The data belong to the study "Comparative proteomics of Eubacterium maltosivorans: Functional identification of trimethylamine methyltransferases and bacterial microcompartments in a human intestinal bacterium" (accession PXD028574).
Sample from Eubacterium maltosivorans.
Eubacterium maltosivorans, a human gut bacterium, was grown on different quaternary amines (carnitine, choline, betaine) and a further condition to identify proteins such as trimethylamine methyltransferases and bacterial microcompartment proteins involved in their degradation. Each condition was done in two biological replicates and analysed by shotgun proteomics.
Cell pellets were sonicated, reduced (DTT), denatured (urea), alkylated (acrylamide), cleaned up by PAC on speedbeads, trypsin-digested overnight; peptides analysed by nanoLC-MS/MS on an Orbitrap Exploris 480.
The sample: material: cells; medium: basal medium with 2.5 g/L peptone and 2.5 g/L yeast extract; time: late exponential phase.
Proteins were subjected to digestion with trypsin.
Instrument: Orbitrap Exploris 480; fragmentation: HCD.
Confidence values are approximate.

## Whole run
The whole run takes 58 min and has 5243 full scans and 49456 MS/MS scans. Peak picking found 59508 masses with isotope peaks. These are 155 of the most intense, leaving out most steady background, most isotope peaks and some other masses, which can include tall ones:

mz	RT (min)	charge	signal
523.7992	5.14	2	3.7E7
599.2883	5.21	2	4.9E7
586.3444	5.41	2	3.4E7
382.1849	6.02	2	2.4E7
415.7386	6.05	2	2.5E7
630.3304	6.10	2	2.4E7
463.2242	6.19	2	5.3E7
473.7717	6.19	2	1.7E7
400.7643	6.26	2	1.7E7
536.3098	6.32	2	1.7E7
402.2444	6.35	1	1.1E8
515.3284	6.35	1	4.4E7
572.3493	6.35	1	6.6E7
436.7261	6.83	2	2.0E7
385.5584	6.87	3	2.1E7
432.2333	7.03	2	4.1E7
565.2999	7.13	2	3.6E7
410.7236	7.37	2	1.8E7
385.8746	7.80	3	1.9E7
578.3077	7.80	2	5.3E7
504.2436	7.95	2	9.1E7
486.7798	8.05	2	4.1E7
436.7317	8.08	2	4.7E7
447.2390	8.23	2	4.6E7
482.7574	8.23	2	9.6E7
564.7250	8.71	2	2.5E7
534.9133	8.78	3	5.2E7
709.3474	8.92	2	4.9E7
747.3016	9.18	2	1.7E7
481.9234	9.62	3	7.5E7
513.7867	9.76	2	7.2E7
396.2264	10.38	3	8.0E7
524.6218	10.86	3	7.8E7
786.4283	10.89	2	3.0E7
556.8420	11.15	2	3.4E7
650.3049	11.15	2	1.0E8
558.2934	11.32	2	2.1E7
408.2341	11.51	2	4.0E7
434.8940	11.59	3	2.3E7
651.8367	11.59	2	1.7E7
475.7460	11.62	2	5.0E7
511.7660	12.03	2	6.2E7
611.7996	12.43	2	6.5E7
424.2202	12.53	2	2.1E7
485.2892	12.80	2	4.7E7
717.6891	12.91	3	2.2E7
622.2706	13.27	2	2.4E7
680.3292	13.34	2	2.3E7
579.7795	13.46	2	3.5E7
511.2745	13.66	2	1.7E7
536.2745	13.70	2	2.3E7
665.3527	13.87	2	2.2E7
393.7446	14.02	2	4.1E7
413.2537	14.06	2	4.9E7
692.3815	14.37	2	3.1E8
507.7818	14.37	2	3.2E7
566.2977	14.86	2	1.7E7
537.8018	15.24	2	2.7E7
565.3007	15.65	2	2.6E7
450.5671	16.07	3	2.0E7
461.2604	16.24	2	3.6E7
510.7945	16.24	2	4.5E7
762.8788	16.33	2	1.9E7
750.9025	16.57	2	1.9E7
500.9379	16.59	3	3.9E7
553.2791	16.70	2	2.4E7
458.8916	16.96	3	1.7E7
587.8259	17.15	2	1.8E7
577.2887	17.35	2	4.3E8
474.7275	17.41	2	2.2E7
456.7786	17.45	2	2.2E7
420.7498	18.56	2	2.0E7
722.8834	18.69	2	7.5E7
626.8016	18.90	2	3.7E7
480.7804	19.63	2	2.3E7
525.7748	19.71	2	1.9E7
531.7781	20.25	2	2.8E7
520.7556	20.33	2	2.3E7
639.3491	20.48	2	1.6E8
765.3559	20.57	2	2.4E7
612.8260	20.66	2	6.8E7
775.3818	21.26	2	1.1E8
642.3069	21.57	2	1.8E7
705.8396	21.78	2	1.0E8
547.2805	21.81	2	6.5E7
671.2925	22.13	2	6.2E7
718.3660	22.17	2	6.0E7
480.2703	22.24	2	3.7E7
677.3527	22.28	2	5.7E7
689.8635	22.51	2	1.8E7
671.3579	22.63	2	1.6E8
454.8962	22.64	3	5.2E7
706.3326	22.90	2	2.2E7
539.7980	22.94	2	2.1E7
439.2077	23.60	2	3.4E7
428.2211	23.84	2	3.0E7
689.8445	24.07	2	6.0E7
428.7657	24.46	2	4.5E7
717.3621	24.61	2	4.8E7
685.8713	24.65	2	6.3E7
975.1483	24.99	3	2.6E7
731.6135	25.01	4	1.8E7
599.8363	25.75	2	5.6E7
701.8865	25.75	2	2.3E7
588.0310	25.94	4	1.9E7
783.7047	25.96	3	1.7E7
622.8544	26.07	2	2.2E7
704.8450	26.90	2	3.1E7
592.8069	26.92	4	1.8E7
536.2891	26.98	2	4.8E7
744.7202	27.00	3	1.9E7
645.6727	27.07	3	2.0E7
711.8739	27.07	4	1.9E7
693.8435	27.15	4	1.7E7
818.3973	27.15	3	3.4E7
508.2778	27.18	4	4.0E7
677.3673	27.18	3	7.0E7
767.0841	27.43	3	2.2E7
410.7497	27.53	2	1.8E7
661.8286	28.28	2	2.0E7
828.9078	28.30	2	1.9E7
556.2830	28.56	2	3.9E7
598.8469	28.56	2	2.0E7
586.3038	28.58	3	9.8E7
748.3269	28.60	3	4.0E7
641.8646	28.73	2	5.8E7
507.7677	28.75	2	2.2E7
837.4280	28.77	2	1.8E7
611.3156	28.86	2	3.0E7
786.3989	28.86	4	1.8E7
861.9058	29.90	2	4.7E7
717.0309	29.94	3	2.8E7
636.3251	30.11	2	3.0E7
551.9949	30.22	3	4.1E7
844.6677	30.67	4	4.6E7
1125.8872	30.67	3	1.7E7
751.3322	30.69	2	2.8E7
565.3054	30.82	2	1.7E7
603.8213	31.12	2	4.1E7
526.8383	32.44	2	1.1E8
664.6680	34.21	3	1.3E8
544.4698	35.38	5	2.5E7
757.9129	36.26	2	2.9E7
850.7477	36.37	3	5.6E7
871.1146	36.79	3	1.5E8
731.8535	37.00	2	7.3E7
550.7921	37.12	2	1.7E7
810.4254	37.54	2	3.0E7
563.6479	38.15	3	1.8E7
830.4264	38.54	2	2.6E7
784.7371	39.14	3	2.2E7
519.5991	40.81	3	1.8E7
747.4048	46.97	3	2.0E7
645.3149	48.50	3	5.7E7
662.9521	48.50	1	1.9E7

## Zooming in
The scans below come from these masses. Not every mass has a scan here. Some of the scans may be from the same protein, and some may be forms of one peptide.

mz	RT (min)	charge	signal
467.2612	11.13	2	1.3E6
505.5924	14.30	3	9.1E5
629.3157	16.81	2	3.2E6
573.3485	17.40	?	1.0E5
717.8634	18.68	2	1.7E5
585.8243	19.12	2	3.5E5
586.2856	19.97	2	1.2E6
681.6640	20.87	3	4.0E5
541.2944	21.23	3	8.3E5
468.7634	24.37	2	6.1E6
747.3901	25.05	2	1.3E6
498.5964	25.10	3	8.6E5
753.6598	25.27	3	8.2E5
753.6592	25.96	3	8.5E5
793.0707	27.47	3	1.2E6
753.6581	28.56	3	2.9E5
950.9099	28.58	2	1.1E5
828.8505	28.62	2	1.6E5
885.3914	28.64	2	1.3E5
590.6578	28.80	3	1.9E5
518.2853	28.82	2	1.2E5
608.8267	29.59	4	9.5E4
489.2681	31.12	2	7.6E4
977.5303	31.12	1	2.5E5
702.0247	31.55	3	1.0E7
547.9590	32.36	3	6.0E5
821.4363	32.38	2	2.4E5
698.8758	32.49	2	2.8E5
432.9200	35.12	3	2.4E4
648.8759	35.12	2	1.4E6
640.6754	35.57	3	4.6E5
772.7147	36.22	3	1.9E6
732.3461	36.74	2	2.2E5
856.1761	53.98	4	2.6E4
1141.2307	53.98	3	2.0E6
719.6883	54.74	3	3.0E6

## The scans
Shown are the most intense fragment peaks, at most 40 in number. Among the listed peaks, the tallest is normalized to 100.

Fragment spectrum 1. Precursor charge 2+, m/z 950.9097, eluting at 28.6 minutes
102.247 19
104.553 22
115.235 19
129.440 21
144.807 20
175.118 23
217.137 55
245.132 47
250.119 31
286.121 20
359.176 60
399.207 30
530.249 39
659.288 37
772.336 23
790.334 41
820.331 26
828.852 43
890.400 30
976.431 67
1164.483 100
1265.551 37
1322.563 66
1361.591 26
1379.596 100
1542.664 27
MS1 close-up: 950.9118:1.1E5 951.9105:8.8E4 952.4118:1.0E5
Putative peptide: MLNYGGTGMSVMEMSHR
Probability correct: 0.99
Also possible: -
Protein: Phosphoserine aminotransferase (serC, A0A4P9CB50)
Peak assignments: 175.118 (y1) | 217.137 (a2) | 245.132 (b2) | 359.176 (b3) | 399.207 (y3) | 530.249 (y4) | 659.288 (y5) | 772.336 (y6-H2O) | 790.334 (y6) | 820.331 (y15-NH3++) | 828.852 (y15++) | 976.431 (y8) | 1164.483 (y10) | 1265.551 (y11) | 1322.563 (y12) | 1361.591 (y13-H2O) | 1379.596 (y13) | 1542.664 (y14)

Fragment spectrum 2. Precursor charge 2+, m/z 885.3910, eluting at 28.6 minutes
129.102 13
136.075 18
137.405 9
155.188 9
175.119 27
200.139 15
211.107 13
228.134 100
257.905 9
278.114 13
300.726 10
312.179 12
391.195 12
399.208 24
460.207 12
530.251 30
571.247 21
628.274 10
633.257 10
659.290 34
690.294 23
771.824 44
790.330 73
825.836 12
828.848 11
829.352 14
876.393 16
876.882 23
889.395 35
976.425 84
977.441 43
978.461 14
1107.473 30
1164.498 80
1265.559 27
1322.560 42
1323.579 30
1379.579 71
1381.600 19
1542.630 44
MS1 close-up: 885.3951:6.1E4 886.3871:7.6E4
Relative to scan 1, this peptide measures about 131.04 Da lighter. The peaks in common include scan 1's y6, y8, y10, y11, y12, y13, y14 and y15++. Shifted by that mass: that scan's b3 to 228.134 (b2 here).
Putative peptide: LNYGGTGMSVMEMSHR
Probability correct: 0.99
Also possible: -
Protein: Phosphoserine aminotransferase (serC, A0A4P9CB50)
Peak assignments: 136.075 (imm(Y)) | 175.119 (y1) | 200.139 (a2) | 211.107 (b2-NH3) | 228.134 (b2) | 278.114 (int(NY)) | 312.179 (y2) | 391.195 (b3) | 399.208 (y3) | 530.251 (y4) | 659.290 (y5) | 690.294 (y13++) | 771.824 (y14++) | 790.330 (y6) | 828.848 (y15++) | 829.352 (y15++ isotope) | 876.393 (parent-H2O++) | 876.882 (parent-NH3++) | 889.395 (y7) | 976.425 (y8) | 1107.473 (y9) | 1164.498 (y10) | 1265.559 (y11) | 1322.560 (y12) | 1379.579 (y13) | 1542.630 (y14)

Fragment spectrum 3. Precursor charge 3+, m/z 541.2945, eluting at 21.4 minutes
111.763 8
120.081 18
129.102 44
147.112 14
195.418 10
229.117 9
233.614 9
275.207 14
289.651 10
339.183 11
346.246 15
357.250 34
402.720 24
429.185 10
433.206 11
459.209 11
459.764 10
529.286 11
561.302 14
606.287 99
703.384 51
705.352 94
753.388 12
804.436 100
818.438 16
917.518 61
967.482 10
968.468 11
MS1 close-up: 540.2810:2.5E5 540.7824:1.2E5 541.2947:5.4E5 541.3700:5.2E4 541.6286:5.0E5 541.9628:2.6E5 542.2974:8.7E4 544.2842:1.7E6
Putative peptide: SGKADFVLTGNWAKK
Probability correct: 0.99
Also possible: -
Protein: Phosphoserine aminotransferase (serC, A0A4P9CB50)
Peak assignments: 120.081 (imm(F)) | 129.102 (y1-H2O) | 147.112 (y1) | 275.207 (y2) | 346.246 (y3) | 402.720 (y7++) | 429.185 (int(GNWA)) | 433.206 (int(ADFV)) | 606.287 (b6) | 703.384 (y6) | 705.352 (b7) | 804.436 (y7) | 818.438 (b8) | 917.518 (y8)

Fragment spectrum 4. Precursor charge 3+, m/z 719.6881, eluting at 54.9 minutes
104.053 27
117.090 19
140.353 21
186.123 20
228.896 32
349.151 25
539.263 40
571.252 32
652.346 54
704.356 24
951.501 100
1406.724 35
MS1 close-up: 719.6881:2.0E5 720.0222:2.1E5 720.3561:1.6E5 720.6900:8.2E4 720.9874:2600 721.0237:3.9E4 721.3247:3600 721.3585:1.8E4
Putative peptide: ASIYNAMPMAGVDALINFMK
Probability correct: 0.60
Also possible: -
Protein: Phosphoserine aminotransferase (serC, A0A4P9CB50), if the peptide is right
Peak assignments: 104.053 (imm(M)) | 349.151 (int(YNA)) | 539.263 (y4) | 571.252 (int(PMAGVD)) | 652.346 (y5) | 951.501 (y8) | 1406.724 (y13)

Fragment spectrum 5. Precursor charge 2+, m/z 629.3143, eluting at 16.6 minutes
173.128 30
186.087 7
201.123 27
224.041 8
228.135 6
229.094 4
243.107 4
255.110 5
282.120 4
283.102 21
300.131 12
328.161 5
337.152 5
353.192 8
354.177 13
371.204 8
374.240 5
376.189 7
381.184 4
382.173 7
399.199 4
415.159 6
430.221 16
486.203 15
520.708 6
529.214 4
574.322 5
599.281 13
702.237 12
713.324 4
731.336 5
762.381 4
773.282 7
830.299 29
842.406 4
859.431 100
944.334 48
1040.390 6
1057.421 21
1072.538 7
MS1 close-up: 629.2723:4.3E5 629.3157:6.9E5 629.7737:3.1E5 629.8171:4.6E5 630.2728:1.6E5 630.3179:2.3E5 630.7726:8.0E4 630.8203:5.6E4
Putative peptide: ANGGVPGMEAINK
Probability correct: 0.99
Also possible: -
Protein: Phosphoserine aminotransferase (serC, A0A4P9CB50)
Peak assignments: 186.087 (b2) | 228.135 (int(IN)) | 229.094 (int(NGG)) | 243.107 (b3) | 282.120 (b4-H2O) | 283.102 (b4-NH3) | 300.131 (b4) | 328.161 (int(NGGV)) | 371.204 (a5) | 374.240 (y3) | 381.184 (b5-H2O) | 382.173 (b5-NH3) | 399.199 (b5) | 430.221 (y8++) | 486.203 (int(PGMEA)) | 574.322 (y5) | 762.381 (y7) | 842.406 (y8-NH3) | 859.431 (y8) | 1072.538 (y11)

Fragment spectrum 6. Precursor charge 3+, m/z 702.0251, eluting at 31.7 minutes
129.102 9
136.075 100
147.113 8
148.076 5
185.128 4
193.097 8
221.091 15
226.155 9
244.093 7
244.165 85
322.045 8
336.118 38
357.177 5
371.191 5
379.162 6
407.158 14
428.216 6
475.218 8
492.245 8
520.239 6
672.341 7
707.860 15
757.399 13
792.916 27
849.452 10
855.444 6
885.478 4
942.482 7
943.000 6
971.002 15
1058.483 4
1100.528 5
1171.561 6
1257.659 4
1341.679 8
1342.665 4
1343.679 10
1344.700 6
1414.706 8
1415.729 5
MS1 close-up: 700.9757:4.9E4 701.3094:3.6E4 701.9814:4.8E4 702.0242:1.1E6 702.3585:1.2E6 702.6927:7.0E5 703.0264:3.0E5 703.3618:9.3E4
Putative peptide: YGDALAVASSADKTFSYIPK
Probability correct: 0.99
Also possible: -
Protein: Phosphoserine aminotransferase (serC, A0A4P9CB50)
Peak assignments: 129.102 (y1-H2O) | 136.075 (imm(Y)) | 147.113 (y1) | 185.128 (int(AL)) | 193.097 (a2) | 221.091 (b2) | 226.155 (y2-H2O) | 244.093 (int(GDA)) | 244.165 (y2) | 336.118 (b3) | 357.177 (int(GDAL)) | 371.191 (int(DALA)) | 379.162 (a4) | 407.158 (b4) | 492.245 (a5) | 520.239 (b5) | 672.341 (y12++) | 707.860 (y13++) | 757.399 (y14++) | 792.916 (y15++) | 849.452 (y16++) | 942.482 (y18++) | 971.002 (y19++) | 1343.679 (y12) | 1414.706 (y13)

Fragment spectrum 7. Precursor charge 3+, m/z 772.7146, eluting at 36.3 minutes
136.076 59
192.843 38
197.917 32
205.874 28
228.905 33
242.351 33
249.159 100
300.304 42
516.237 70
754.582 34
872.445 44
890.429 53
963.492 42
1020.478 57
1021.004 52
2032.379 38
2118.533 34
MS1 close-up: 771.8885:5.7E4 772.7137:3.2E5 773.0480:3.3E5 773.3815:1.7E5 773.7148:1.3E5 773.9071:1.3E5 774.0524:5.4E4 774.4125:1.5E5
Putative peptide: LYNFLDNSAMFKGTVVPEDR
Probability correct: 0.60
Also possible: -
Protein: Phosphoserine aminotransferase (serC, A0A4P9CB50), if the peptide is right
Peak assignments: 136.076 (imm(Y)) | 249.159 (a2) | 516.237 (y4) | 872.445 (y8) | 963.492 (y17++) | 1020.478 (y18++)

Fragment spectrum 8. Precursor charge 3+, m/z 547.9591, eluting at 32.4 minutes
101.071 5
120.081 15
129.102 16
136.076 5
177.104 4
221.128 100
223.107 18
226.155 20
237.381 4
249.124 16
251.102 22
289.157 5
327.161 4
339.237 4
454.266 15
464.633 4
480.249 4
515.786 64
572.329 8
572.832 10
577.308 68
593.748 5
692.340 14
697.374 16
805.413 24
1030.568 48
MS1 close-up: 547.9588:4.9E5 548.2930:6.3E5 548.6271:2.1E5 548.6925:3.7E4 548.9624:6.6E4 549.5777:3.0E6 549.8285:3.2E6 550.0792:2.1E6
Putative peptide: TFSYIPKLDPASFR
Probability correct: 0.99
Also possible: -
Protein: Phosphoserine aminotransferase (serC, A0A4P9CB50)
Peak assignments: 120.081 (imm(F)) | 136.076 (imm(Y)) | 221.128 (a2) | 223.107 (int(SY-CO)) | 226.155 (int(PK)) | 249.124 (b2) | 251.102 (int(SY)) | 289.157 (y5++) | 339.237 (int(IPK)) | 454.266 (int(PKLD)) | 480.249 (y4) | 515.786 (y9++) | 572.329 (y10++) | 572.832 (y10++ isotope) | 577.308 (y5) | 692.340 (y6) | 697.374 (y12++) | 805.413 (y7) | 1030.568 (y9)

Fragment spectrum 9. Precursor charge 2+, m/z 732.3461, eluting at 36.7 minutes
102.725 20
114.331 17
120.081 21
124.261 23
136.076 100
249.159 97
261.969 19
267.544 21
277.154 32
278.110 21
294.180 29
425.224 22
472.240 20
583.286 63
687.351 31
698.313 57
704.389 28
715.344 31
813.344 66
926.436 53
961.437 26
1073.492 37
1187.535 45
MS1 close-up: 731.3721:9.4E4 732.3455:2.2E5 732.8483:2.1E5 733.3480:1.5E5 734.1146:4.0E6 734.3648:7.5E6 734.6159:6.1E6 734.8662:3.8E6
Putative peptide: LYNFLDN(deam)SAMFK
Probability correct: 0.98
Also possible: -
Protein: Phosphoserine aminotransferase (serC, A0A4P9CB50)
Peak assignments: 120.081 (imm(F)) | 136.076 (imm(Y)) | 249.159 (a2) | 277.154 (b2) | 278.110 (int(YN)) | 294.180 (y2) | 425.224 (y3) | 583.286 (y5) | 698.313 (y6) | 813.344 (y7) | 926.436 (y8) | 1073.492 (y9) | 1187.535 (y10)

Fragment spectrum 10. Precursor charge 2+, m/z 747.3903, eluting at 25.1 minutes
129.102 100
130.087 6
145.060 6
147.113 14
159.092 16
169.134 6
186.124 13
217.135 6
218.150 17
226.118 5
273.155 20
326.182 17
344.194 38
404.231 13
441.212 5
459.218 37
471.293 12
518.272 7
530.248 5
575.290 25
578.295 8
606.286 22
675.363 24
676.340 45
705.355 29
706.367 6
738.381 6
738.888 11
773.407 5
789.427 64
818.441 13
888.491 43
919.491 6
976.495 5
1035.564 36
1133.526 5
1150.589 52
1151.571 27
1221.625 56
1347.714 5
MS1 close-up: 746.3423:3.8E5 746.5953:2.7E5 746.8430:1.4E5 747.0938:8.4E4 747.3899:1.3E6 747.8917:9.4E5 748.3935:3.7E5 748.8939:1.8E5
Relative to scan 3, the neutral mass is about 128.10 Da lighter. The peaks in common include that scan's b6, b7, b8 and y1. Moved by the same mass: that scan's y3 to 218.150 (y2 here), y6 to 575.290 (y5 here), y7 to 676.340 (y6 here), y8 to 789.427 (y7 here).
Putative peptide: SGKADFVLTGNWAK
Probability correct: 0.99
Also possible: -
Protein: Phosphoserine aminotransferase (serC, A0A4P9CB50)
Peak assignments: 129.102 (y1-H2O) | 130.087 (y1-NH3) | 145.060 (b2) | 147.113 (y1) | 159.092 (imm(W)) | 186.124 (int(GK)) | 218.150 (y2) | 273.155 (b3) | 326.182 (b4-H2O) | 344.194 (b4) | 404.231 (y3) | 441.212 (b5-H2O) | 459.218 (b5) | 518.272 (y4) | 575.290 (y5) | 578.295 (a6) | 606.286 (b6) | 675.363 (y12++) | 676.340 (y6) | 705.355 (b7) | 738.381 (parent-H2O++) | 738.888 (parent-NH3++) | 789.427 (y7) | 818.441 (b8) | 888.491 (y8) | 919.491 (b9) | 976.495 (b10) | 1035.564 (y9) | 1150.589 (y10) | 1221.625 (y11)

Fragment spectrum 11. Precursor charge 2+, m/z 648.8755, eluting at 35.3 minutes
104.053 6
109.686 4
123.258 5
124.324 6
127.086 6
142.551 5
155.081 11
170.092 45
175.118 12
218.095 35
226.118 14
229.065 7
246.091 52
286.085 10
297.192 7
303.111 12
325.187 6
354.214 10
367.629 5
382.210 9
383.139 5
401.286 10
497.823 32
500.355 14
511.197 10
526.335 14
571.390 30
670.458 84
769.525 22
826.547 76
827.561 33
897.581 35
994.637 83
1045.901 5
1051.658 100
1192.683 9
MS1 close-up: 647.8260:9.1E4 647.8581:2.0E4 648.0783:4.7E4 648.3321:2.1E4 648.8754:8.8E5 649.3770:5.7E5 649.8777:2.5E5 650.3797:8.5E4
Putative peptide: NMGPAGVVAVIIR
Probability correct: 0.99
Also possible: -
Protein: Phosphoserine aminotransferase (serC, A0A4P9CB50)
Peak assignments: 104.053 (imm(M)) | 127.086 (int(GP-CO)) | 155.081 (int(GP)) | 175.118 (y1) | 218.095 (a2) | 226.118 (int(GPA)) | 229.065 (b2-NH3) | 246.091 (b2) | 286.085 (b3-NH3) | 303.111 (b3) | 325.187 (int(PAGV)) | 383.139 (b4-NH3) | 401.286 (y3) | 497.823 (y10++) | 500.355 (y4) | 511.197 (b6-NH3) | 526.335 (y11++) | 571.390 (y5) | 670.458 (y6) | 769.525 (y7) | 826.547 (y8) | 897.581 (y9) | 994.637 (y10) | 1051.658 (y11)

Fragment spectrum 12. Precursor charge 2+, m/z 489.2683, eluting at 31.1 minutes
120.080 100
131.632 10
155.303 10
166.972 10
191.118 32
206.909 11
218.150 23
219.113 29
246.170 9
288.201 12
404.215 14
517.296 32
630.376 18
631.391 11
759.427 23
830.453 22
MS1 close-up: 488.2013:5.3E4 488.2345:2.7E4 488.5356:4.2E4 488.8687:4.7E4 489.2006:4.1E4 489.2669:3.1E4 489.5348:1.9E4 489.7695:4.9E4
Putative peptide: FAEILADAK
Probability correct: 0.99
Also possible: -
Protein: Phosphoserine aminotransferase (serC, A0A4P9CB50)
Peak assignments: 120.080 (imm(F)) | 191.118 (a2) | 218.150 (y2) | 219.113 (b2) | 404.215 (y4) | 517.296 (y5) | 630.376 (y6) | 759.427 (y7) | 830.453 (y8)

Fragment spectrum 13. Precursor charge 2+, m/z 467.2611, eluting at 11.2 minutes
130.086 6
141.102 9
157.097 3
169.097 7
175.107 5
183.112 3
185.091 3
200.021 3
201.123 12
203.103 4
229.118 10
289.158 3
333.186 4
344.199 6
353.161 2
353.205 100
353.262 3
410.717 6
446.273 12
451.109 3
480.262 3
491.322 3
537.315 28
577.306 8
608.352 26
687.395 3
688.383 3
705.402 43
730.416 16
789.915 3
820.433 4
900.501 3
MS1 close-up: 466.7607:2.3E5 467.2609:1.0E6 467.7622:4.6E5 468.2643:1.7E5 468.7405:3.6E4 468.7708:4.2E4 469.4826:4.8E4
Putative peptide: LDPASFRK
Probability correct: 0.99
Also possible: -
Protein: Phosphoserine aminotransferase (serC, A0A4P9CB50)
Peak assignments: 130.086 (y1-NH3) | 141.102 (int(PA-CO)) | 169.097 (int(PA)) | 201.123 (a2) | 229.118 (b2) | 344.199 (y6-H2O++) | 353.205 (y6++) | 410.717 (y7++) | 537.315 (y4) | 608.352 (y5) | 687.395 (y6-H2O) | 688.383 (y6-NH3) | 705.402 (y6) | 820.433 (y7)

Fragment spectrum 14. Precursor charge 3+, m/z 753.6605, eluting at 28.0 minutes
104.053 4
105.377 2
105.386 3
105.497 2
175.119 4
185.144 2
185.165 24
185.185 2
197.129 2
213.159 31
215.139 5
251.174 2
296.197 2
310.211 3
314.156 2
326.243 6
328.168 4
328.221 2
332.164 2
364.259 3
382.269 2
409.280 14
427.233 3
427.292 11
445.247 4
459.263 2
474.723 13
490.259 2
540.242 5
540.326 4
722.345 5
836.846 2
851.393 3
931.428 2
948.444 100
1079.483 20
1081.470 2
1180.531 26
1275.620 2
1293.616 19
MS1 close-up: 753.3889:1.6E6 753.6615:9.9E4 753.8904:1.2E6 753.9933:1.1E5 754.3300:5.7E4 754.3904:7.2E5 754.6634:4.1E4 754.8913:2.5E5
Putative peptide: AAAEMLNYGGTGMSVM(ox)EMSHR
Probability correct: 0.25
Also possible: AAAEMLNYGGTGMSVMEM(ox)SHR - 0.20; AAAEMLNYGGTGM(ox)SVMEMSHR - 0.15
Positional isomers that this scan does not fully resolve.
Protein: Phosphoserine aminotransferase (serC, A0A4P9CB50), if the peptide is right
Peak assignments (best match): 104.053 (imm(M)) | 175.119 (y1) | 836.846 (y15++) | 1079.483 (b11)
Probable second peptide in the scan: VILTMPETMSVER, 2+, precursor 753.39. Ions: 213.159 (b2) | 326.243 (b3) | 427.292 (b4) | 490.259 (y4) | 722.345 (y6) | 851.393 (y7) | 948.444 (y8) | 1180.531 (y10) | 1293.616 (y11)

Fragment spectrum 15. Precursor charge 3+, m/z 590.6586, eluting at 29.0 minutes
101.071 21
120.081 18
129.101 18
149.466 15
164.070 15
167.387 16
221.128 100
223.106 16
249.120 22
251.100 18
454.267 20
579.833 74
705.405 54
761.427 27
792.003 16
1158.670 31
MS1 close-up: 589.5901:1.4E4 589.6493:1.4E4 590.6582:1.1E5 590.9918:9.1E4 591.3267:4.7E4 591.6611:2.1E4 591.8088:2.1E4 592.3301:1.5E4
Compared with scan 8, the neutral mass is about 128.10 Da heavier. The peaks in common include scan 8's b2. Shifted by that mass, divided by the ion's charge: that scan's y5 to 705.405 (y6 here), y9 to 1158.670 (y10 here), y9++ to 579.833 (y10++ here), y12++ to 761.427 (y13++ here).
Putative peptide: TFSYIPKLDPASFRK
Probability correct: 0.60
Also possible: -
Protein: Phosphoserine aminotransferase (serC, A0A4P9CB50), if the peptide is right
Peak assignments: 120.081 (imm(F)) | 129.101 (y1-H2O) | 221.128 (a2) | 249.120 (b2) | 454.267 (int(PKLD)) | 579.833 (y10++) | 705.405 (y6) | 761.427 (y13++) | 1158.670 (y10)

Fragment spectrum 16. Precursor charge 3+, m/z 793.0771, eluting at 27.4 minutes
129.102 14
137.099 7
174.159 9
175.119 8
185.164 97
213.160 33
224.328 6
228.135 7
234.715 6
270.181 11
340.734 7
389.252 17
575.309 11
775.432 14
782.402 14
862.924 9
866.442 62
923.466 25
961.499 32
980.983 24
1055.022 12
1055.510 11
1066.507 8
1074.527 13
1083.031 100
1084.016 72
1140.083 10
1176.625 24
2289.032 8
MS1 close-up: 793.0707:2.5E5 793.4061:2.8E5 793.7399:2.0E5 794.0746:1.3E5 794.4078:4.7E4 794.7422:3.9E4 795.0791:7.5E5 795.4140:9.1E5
Putative peptide: VIGFDNPANSSVSKGESIADTIR
Probability correct: 0.90
Also possible: -
Protein: Aspartate carbamoyltransferase (pyrB, A0A4P9C8L9)
Peak assignments: 175.119 (y1) | 185.164 (a2) | 213.160 (b2) | 270.181 (b3) | 389.252 (y3) | 575.309 (y5) | 775.432 (y7) | 782.402 (y15++) | 866.442 (y17++) | 923.466 (y18++) | 961.499 (y9) | 980.983 (y19++) | 1083.031 (y21++) | 1176.625 (y11)

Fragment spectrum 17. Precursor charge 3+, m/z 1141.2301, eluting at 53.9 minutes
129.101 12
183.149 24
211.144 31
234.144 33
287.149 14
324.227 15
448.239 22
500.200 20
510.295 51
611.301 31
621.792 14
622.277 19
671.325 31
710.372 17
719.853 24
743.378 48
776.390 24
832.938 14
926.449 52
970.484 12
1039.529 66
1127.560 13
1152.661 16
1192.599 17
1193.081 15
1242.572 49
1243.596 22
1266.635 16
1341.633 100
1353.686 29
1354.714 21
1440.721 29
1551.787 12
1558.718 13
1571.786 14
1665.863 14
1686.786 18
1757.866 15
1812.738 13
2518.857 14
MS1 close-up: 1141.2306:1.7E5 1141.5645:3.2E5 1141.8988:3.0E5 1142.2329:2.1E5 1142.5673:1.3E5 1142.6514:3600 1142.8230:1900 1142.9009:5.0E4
Putative peptide: FRPDNLPETGDVPLIADMSSNILSEVYDVSK
Probability correct: 0.99
Also possible: -
Protein: Phosphoserine aminotransferase (serC, A0A4P9CB50)
Peak assignments: 129.101 (y1-H2O) | 183.149 (int(LP-CO)) | 211.144 (int(LP)) | 234.144 (y2) | 287.149 (b2-NH3) | 324.227 (int(PLI)) | 448.239 (y4) | 500.200 (int(PETGD)) | 510.295 (int(PLIAD)) | 611.301 (y5) | 621.792 (b11++) | 671.325 (b12++) | 710.372 (y6) | 719.853 (b13++) | 743.378 (b6) | 776.390 (b14++) | 832.938 (b15++) | 926.449 (y8) | 1039.529 (y9) | 1127.560 (b10) | 1242.572 (b11) | 1266.635 (y11) | 1341.633 (b12) | 1353.686 (y12) | 1440.721 (y13) | 1551.787 (b14) | 1571.786 (y14) | 1686.786 (y15)

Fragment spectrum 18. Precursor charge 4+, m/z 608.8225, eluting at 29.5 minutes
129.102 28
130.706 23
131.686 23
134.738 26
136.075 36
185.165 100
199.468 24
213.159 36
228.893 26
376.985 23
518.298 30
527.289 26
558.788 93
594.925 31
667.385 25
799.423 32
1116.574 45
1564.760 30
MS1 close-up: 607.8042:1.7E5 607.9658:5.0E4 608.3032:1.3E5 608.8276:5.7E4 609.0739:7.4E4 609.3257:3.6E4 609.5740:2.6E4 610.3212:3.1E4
Putative peptide: LVYEWVKANGGVPGMEAINKEK
Probability correct: 0.60
Also possible: -
Protein: Phosphoserine aminotransferase (serC, A0A4P9CB50), if the peptide is right
Peak assignments: 129.102 (y1-H2O) | 136.075 (imm(Y)) | 185.165 (a2) | 213.159 (b2) | 518.298 (y4) | 558.788 (y10++) | 1116.574 (y10)

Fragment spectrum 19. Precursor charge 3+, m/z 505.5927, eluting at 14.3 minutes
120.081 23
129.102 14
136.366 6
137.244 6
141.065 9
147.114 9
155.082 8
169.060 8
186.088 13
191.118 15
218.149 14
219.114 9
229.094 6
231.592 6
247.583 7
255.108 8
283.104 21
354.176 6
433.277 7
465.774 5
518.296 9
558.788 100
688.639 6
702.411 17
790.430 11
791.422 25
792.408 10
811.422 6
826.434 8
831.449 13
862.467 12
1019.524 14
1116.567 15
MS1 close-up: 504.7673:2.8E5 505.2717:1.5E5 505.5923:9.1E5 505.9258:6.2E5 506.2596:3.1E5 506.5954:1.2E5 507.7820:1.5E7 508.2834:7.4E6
Against scan 5, this peptide measures about 257.14 Da heavier. Shared peaks include that scan's b2. Moved by the same mass, divided by the ion's charge: that scan's y5 to 831.449 (y7 here), y7 to 1019.524 (y9 here), y8 to 1116.567 (y10 here), y8++ to 558.788 (y10++ here).
Putative peptide: ANGGVPGMEAINKEK
Probability correct: 0.99
Also possible: -
Protein: Phosphoserine aminotransferase (serC, A0A4P9CB50)
Peak assignments: 129.102 (y1-H2O) | 147.114 (y1) | 155.082 (int(PG)) | 169.060 (b2-NH3) | 186.088 (b2) | 229.094 (int(NGG)) | 283.104 (b4-NH3) | 518.296 (y4) | 558.788 (y10++) | 702.411 (y6) | 831.449 (y7) | 1019.524 (y9) | 1116.567 (y10)

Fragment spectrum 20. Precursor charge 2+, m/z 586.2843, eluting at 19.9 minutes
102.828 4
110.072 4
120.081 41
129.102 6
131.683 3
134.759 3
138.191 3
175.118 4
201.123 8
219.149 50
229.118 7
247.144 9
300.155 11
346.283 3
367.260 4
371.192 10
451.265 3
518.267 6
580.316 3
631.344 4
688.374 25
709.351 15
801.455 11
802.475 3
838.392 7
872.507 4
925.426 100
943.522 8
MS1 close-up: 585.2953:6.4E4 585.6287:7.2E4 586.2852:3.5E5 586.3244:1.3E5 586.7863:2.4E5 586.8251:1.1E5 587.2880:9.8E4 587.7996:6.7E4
Putative peptide: FVSEEEYLR
Probability correct: 0.99
Also possible: -
Protein: Aspartate carbamoyltransferase (pyrB, A0A4P9C8L9)
Peak assignments: 120.081 (imm(F)) | 175.118 (y1) | 219.149 (a2) | 247.144 (b2) | 451.265 (y3) | 709.351 (y5) | 838.392 (y6) | 925.426 (y7)
Probable second peptide in the scan: DIAAIGITNQR, 2+, precursor 586.32. Ions: 229.118 (b2) | 300.155 (b3) | 371.192 (b4) | 518.267 (y4) | 688.374 (y6) | 801.455 (y7)

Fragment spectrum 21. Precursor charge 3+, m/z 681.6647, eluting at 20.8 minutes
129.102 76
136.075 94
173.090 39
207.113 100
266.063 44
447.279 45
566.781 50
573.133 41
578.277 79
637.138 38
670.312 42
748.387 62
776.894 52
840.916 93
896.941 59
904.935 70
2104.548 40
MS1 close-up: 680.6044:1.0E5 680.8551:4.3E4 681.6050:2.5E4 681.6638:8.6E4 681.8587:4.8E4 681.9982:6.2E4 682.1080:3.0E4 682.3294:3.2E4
Putative peptide: AYQEAGRYGDALAVASSADK
Probability correct: 0.60
Also possible: -
Protein: Phosphoserine aminotransferase (serC, A0A4P9CB50), if the peptide is right
Peak assignments: 129.102 (y1-H2O) | 136.075 (imm(Y)) | 207.113 (a2) | 578.277 (y6) | 748.387 (y8) | 840.916 (y17++) | 904.935 (y18++)

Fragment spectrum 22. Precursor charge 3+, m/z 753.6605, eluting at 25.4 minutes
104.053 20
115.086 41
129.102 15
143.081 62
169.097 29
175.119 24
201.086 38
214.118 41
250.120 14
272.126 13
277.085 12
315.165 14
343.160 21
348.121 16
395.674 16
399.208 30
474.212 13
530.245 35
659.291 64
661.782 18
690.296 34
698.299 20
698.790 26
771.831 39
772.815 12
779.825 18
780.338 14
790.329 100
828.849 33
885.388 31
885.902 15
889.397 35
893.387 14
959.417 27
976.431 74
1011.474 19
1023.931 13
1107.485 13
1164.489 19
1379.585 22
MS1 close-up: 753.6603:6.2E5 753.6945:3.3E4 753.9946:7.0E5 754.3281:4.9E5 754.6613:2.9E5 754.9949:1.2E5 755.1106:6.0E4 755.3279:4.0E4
Against scan 1, this peptide measures about 358.15 Da heavier. Shared peaks include that scan's y3, y4, y5, y6, y8, y10, y13 and y15++.
Putative peptide: AAAEM(ox)LNYGGTGMSVMEMSHR
Probability correct: 0.99
Also possible: -
Protein: Phosphoserine aminotransferase (serC, A0A4P9CB50)
Peak assignments: 104.053 (imm(M)) | 115.086 (a2) | 143.081 (b2) | 175.119 (y1) | 201.086 (int(AE)) | 214.118 (b3) | 277.085 (int(EM(ox))) | 315.165 (a4) | 343.160 (b4) | 348.121 (int(AEM(ox))) | 395.674 (y6++) | 399.208 (y3) | 530.245 (y4) | 659.291 (y5) | 661.782 (y12++) | 690.296 (y13++) | 771.831 (y14++) | 790.329 (y6) | 828.849 (y15++) | 885.388 (y16++) | 889.397 (y7) | 959.417 (y8-NH3) | 976.431 (y8) | 1107.485 (y9) | 1164.489 (y10) | 1379.585 (y13)

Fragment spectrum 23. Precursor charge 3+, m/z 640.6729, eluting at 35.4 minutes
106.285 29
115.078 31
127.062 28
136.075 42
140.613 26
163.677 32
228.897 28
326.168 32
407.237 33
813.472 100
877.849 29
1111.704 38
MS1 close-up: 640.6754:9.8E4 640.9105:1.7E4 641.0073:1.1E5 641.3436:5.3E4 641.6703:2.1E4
Putative peptide: VYNFSAGPSALPVEVLEK
Probability correct: 0.60
Also possible: -
Protein: Phosphoserine aminotransferase (serC, A0A4P9CB50), if the peptide is right
Peak assignments: 136.075 (imm(Y)) | 326.168 (int(PVE)) | 407.237 (y7++) | 813.472 (y7)

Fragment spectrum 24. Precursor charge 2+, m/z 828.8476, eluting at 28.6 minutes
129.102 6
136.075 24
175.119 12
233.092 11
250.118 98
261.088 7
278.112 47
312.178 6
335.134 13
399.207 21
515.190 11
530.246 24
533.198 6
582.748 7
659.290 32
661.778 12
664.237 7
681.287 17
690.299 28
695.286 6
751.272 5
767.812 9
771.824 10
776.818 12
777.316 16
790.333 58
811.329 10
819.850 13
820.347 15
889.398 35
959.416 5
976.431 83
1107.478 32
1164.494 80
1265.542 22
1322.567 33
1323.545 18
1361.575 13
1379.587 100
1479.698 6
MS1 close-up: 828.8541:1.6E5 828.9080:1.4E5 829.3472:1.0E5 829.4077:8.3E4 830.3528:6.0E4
Compared with scan 2, this peptide measures about 113.09 Da lighter. The two peak together, so the shorter may have broken off the longer in the ion source. Shared peaks include that scan's y8, y9, y10, y11, y12, y13, y13++ and y14++. Shifted by that mass: that scan's b3 to 278.112 (b2 here).
Putative peptide: NYGGTGMSVMEMSHR
Probability correct: 0.99
Also possible: -
Protein: Phosphoserine aminotransferase (serC, A0A4P9CB50)
Peak assignments: 136.075 (imm(Y)) | 175.119 (y1) | 250.118 (a2) | 261.088 (b2-NH3) | 278.112 (b2) | 312.178 (y2) | 335.134 (b3) | 399.207 (y3) | 530.246 (y4) | 533.198 (b6-NH3) | 582.748 (y10++) | 659.290 (y5) | 661.778 (y12++) | 664.237 (b7-NH3) | 681.287 (y13-H2O++) | 690.299 (y13++) | 751.272 (b8-NH3) | 771.824 (y14++) | 790.333 (y6) | 819.850 (parent-H2O++) | 820.347 (parent-NH3++) | 889.398 (y7) | 959.416 (y8-NH3) | 976.431 (y8) | 1107.478 (y9) | 1164.494 (y10) | 1265.542 (y11) | 1322.567 (y12) | 1361.575 (y13-H2O) | 1379.587 (y13)

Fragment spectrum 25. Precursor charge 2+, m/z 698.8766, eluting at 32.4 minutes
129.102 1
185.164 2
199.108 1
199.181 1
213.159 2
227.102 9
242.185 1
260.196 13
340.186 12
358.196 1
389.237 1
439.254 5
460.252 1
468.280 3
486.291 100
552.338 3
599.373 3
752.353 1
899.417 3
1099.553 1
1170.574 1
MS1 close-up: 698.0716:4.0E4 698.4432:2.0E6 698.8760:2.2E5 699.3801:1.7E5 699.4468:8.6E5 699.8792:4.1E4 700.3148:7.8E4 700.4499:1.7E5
Putative peptide: LLASLFYEPSTR
Probability correct: 0.90
Also possible: -
Protein: Aspartate carbamoyltransferase (pyrB, A0A4P9C8L9)
Peak assignments: 199.181 (a2) | 460.252 (y4) | 752.353 (y6) | 899.417 (y7) | 1099.553 (y9) | 1170.574 (y10)

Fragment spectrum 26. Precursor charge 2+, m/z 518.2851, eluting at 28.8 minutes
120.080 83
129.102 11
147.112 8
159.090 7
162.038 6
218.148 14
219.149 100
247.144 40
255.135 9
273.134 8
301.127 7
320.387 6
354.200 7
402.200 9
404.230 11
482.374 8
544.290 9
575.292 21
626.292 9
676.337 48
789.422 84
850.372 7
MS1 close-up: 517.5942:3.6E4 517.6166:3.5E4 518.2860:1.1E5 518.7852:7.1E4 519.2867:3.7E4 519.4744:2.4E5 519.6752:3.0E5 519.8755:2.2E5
Against scan 10, the neutral mass is about 458.21 Da lighter. Recurring here: scan 10's y1, y2, y3, y5, y6 and y7. Moved by the same mass: that scan's b7 to 247.144 (b2 here).
Putative peptide: FVLTGNWAK
Probability correct: 0.99
Also possible: -
Protein: Phosphoserine aminotransferase (serC, A0A4P9CB50)
Peak assignments: 120.080 (imm(F)) | 129.102 (y1-H2O) | 147.112 (y1) | 159.090 (imm(W)) | 218.148 (y2) | 219.149 (a2) | 247.144 (b2) | 273.134 (int(NW-CO)) | 301.127 (int(NW)) | 404.230 (y3) | 575.292 (y5) | 676.337 (y6) | 789.422 (y7)

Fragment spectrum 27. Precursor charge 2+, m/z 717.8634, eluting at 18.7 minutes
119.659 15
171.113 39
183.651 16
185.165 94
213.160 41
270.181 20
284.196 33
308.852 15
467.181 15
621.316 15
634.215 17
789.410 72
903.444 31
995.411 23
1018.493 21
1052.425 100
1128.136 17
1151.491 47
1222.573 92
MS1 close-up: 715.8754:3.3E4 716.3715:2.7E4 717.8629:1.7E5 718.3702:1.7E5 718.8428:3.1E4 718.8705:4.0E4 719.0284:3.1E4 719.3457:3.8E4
Putative peptide: VIGFDNPANSSVSK
Probability correct: 0.90
Also possible: -
Protein: Aspartate carbamoyltransferase (pyrB, A0A4P9C8L9)
Peak assignments: 171.113 (int(IG)) | 185.165 (a2) | 213.160 (b2) | 270.181 (b3) | 621.316 (y6) | 789.410 (y8) | 903.444 (y9) | 1018.493 (y10) | 1222.573 (y12)

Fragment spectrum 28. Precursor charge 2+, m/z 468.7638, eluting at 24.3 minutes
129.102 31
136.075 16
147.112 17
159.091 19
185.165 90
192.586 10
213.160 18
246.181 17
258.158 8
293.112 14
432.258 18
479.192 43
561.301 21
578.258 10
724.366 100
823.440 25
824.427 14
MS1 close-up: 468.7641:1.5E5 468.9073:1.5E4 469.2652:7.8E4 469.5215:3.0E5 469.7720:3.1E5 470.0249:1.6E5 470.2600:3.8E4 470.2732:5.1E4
Putative peptide: LVYEWVK
Probability correct: 0.99
Also possible: -
Protein: Phosphoserine aminotransferase (serC, A0A4P9CB50)
Peak assignments: 129.102 (y1-H2O) | 136.075 (imm(Y)) | 147.112 (y1) | 159.091 (imm(W)) | 185.165 (a2) | 213.160 (b2) | 246.181 (y2) | 293.112 (int(YE)) | 432.258 (y3) | 479.192 (int(YEW)) | 561.301 (y4) | 578.258 (int(VYEW)) | 724.366 (y5) | 823.440 (y6)

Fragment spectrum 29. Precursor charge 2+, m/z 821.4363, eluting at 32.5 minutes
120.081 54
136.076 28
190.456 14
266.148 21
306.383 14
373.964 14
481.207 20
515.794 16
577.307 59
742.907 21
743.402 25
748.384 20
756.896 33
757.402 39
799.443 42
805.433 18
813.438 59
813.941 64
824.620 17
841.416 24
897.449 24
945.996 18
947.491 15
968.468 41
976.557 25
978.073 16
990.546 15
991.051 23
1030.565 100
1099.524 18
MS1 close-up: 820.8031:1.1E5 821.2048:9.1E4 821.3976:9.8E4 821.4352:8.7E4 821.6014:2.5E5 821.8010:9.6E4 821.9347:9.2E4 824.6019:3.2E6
The same neutral mass as scan 8, in a different charge state and at about the same time. The peaks in common include that scan's y5, y9 and y9++.
Putative peptide: TFSYIPKLDPASFR
Probability correct: 0.60
Also possible: -
Protein: Phosphoserine aminotransferase (serC, A0A4P9CB50), if the peptide is right
Peak assignments: 120.081 (imm(F)) | 136.076 (imm(Y)) | 481.207 (b4-H2O) | 515.794 (y9++) | 577.307 (y5) | 805.433 (y7) | 1030.565 (y9)

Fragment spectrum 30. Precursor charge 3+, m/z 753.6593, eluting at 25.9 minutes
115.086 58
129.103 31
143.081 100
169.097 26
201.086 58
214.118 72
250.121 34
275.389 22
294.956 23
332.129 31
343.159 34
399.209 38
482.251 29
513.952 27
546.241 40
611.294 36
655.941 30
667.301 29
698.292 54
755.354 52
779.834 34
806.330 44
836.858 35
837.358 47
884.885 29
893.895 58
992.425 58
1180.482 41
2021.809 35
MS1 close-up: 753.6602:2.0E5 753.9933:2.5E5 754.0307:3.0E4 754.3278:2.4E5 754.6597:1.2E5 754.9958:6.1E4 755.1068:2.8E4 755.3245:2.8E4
Same precursor as scan 22. A modification may sit on another residue here, which would move the fragments between the two sites. Recurring here: scan 22's b2, b3, b4 and y3.
Putative peptide: AAAEMLNYGGTGMSVMEM(ox)SHR
Probability correct: 0.80
Also possible: AAAEMLNYGGTGMSVM(ox)EMSHR - 0.20
Positional isomers that this scan does not fully resolve.
Protein: Phosphoserine aminotransferase (serC, A0A4P9CB50)
Peak assignments (best match): 115.086 (a2) | 143.081 (b2) | 201.086 (int(AE)) | 214.118 (b3) | 332.129 (int(AEM)) | 343.159 (b4) | 399.209 (y3) | 546.241 (y4) | 698.292 (y13++) | 779.834 (y14++) | 806.330 (y6) | 836.858 (y15++) | 837.358 (y15++ isotope) | 884.885 (y16-NH3++) | 992.425 (y8) | 1180.482 (y10)

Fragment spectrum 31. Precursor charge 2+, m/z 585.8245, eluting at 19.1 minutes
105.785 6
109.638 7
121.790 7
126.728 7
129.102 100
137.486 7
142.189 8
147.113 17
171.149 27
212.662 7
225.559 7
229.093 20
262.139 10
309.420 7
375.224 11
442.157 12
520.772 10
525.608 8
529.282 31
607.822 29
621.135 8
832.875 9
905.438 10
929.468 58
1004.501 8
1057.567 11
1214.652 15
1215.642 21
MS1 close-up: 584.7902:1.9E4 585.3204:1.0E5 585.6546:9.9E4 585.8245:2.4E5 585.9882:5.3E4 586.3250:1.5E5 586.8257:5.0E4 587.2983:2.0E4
Putative peptide: LKDYYILDK
Probability correct: 0.99
Also possible: -
Protein: Aspartate carbamoyltransferase (pyrB, A0A4P9C8L9)
Peak assignments: 129.102 (y1-H2O) | 147.113 (y1) | 262.139 (y2) | 375.224 (y3) | 520.772 (y8-NH3++) | 529.282 (y8++) | 929.468 (y7) | 1057.567 (y8)

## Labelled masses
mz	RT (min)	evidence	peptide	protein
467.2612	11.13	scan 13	LDPASFRK	serC
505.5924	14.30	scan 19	ANGGVPGMEAINKEK	serC
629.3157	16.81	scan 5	ANGGVPGMEAINK	serC
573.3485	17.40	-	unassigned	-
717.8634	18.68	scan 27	VIGFDNPANSSVSK	pyrB
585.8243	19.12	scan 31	LKDYYILDK	pyrB
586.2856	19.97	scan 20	FVSEEEYLR	pyrB
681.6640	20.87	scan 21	AYQEAGRYGDALAVASSADK (uncertain)	serC, if the peptide is right
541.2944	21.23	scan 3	SGKADFVLTGNWAKK	serC
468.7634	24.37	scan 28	LVYEWVK	serC
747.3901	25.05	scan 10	SGKADFVLTGNWAK	serC
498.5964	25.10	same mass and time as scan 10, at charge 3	SGKADFVLTGNWAK	serC
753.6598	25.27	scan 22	AAAEM(ox)LNYGGTGMSVMEMSHR	serC
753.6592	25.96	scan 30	AAAEMLNYGGTGMSVMEM(ox)SHR (site uncertain)	serC
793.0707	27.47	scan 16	VIGFDNPANSSVSKGESIADTIR	pyrB
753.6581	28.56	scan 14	AAAEMLNYGGTGMSVM(ox)EMSHR (only a guess)	serC, if the peptide is right
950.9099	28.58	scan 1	MLNYGGTGMSVMEMSHR	serC
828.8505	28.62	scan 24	NYGGTGMSVMEMSHR	serC
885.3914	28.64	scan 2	LNYGGTGMSVMEMSHR	serC
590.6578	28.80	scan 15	TFSYIPKLDPASFRK (uncertain)	serC, if the peptide is right
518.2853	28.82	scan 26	FVLTGNWAK	serC
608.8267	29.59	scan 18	LVYEWVKANGGVPGMEAINKEK (uncertain)	serC, if the peptide is right
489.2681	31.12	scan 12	FAEILADAK	serC
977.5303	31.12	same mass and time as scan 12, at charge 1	FAEILADAK	serC
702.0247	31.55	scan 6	YGDALAVASSADKTFSYIPK	serC
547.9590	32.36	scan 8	TFSYIPKLDPASFR	serC
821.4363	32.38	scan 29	TFSYIPKLDPASFR (uncertain)	serC, if the peptide is right
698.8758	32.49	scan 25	LLASLFYEPSTR	pyrB
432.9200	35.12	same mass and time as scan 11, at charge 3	NMGPAGVVAVIIR	serC
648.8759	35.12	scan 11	NMGPAGVVAVIIR	serC
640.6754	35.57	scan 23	VYNFSAGPSALPVEVLEK (uncertain)	serC, if the peptide is right
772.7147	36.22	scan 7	LYNFLDNSAMFKGTVVPEDR (uncertain)	serC, if the peptide is right
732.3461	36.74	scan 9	LYNFLDN(deam)SAMFK	serC
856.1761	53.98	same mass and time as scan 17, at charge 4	FRPDNLPETGDVPLIADMSSNILSEVYDVSK	serC
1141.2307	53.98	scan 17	FRPDNLPETGDVPLIADMSSNILSEVYDVSK	serC
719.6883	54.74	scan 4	ASIYNAMPMAGVDALINFMK (uncertain)	serC, if the peptide is right

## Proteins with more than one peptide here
- Scans 1, 2, 3, 5, 6, 8, 9, 10, 11, 12, 13, 17, 19, 22, 24, 26, 28 and 30: 17 peptides of Phosphoserine aminotransferase (serC, A0A4P9CB50). These scans cover residues 22-42, 46-54, 91-105, 113-140, 158-188, 199-211, 251-272 and 276-287 of its 362 residues. Scans 4, 7, 14, 15, 18, 21, 23 and 29 may belong here too.
- Scans 16, 20, 25, 27 and 31: 5 peptides of Aspartate carbamoyltransferase (pyrB, A0A4P9C8L9). These scans cover residues 43-54, 70-92 and 232-249 of its 308 residues.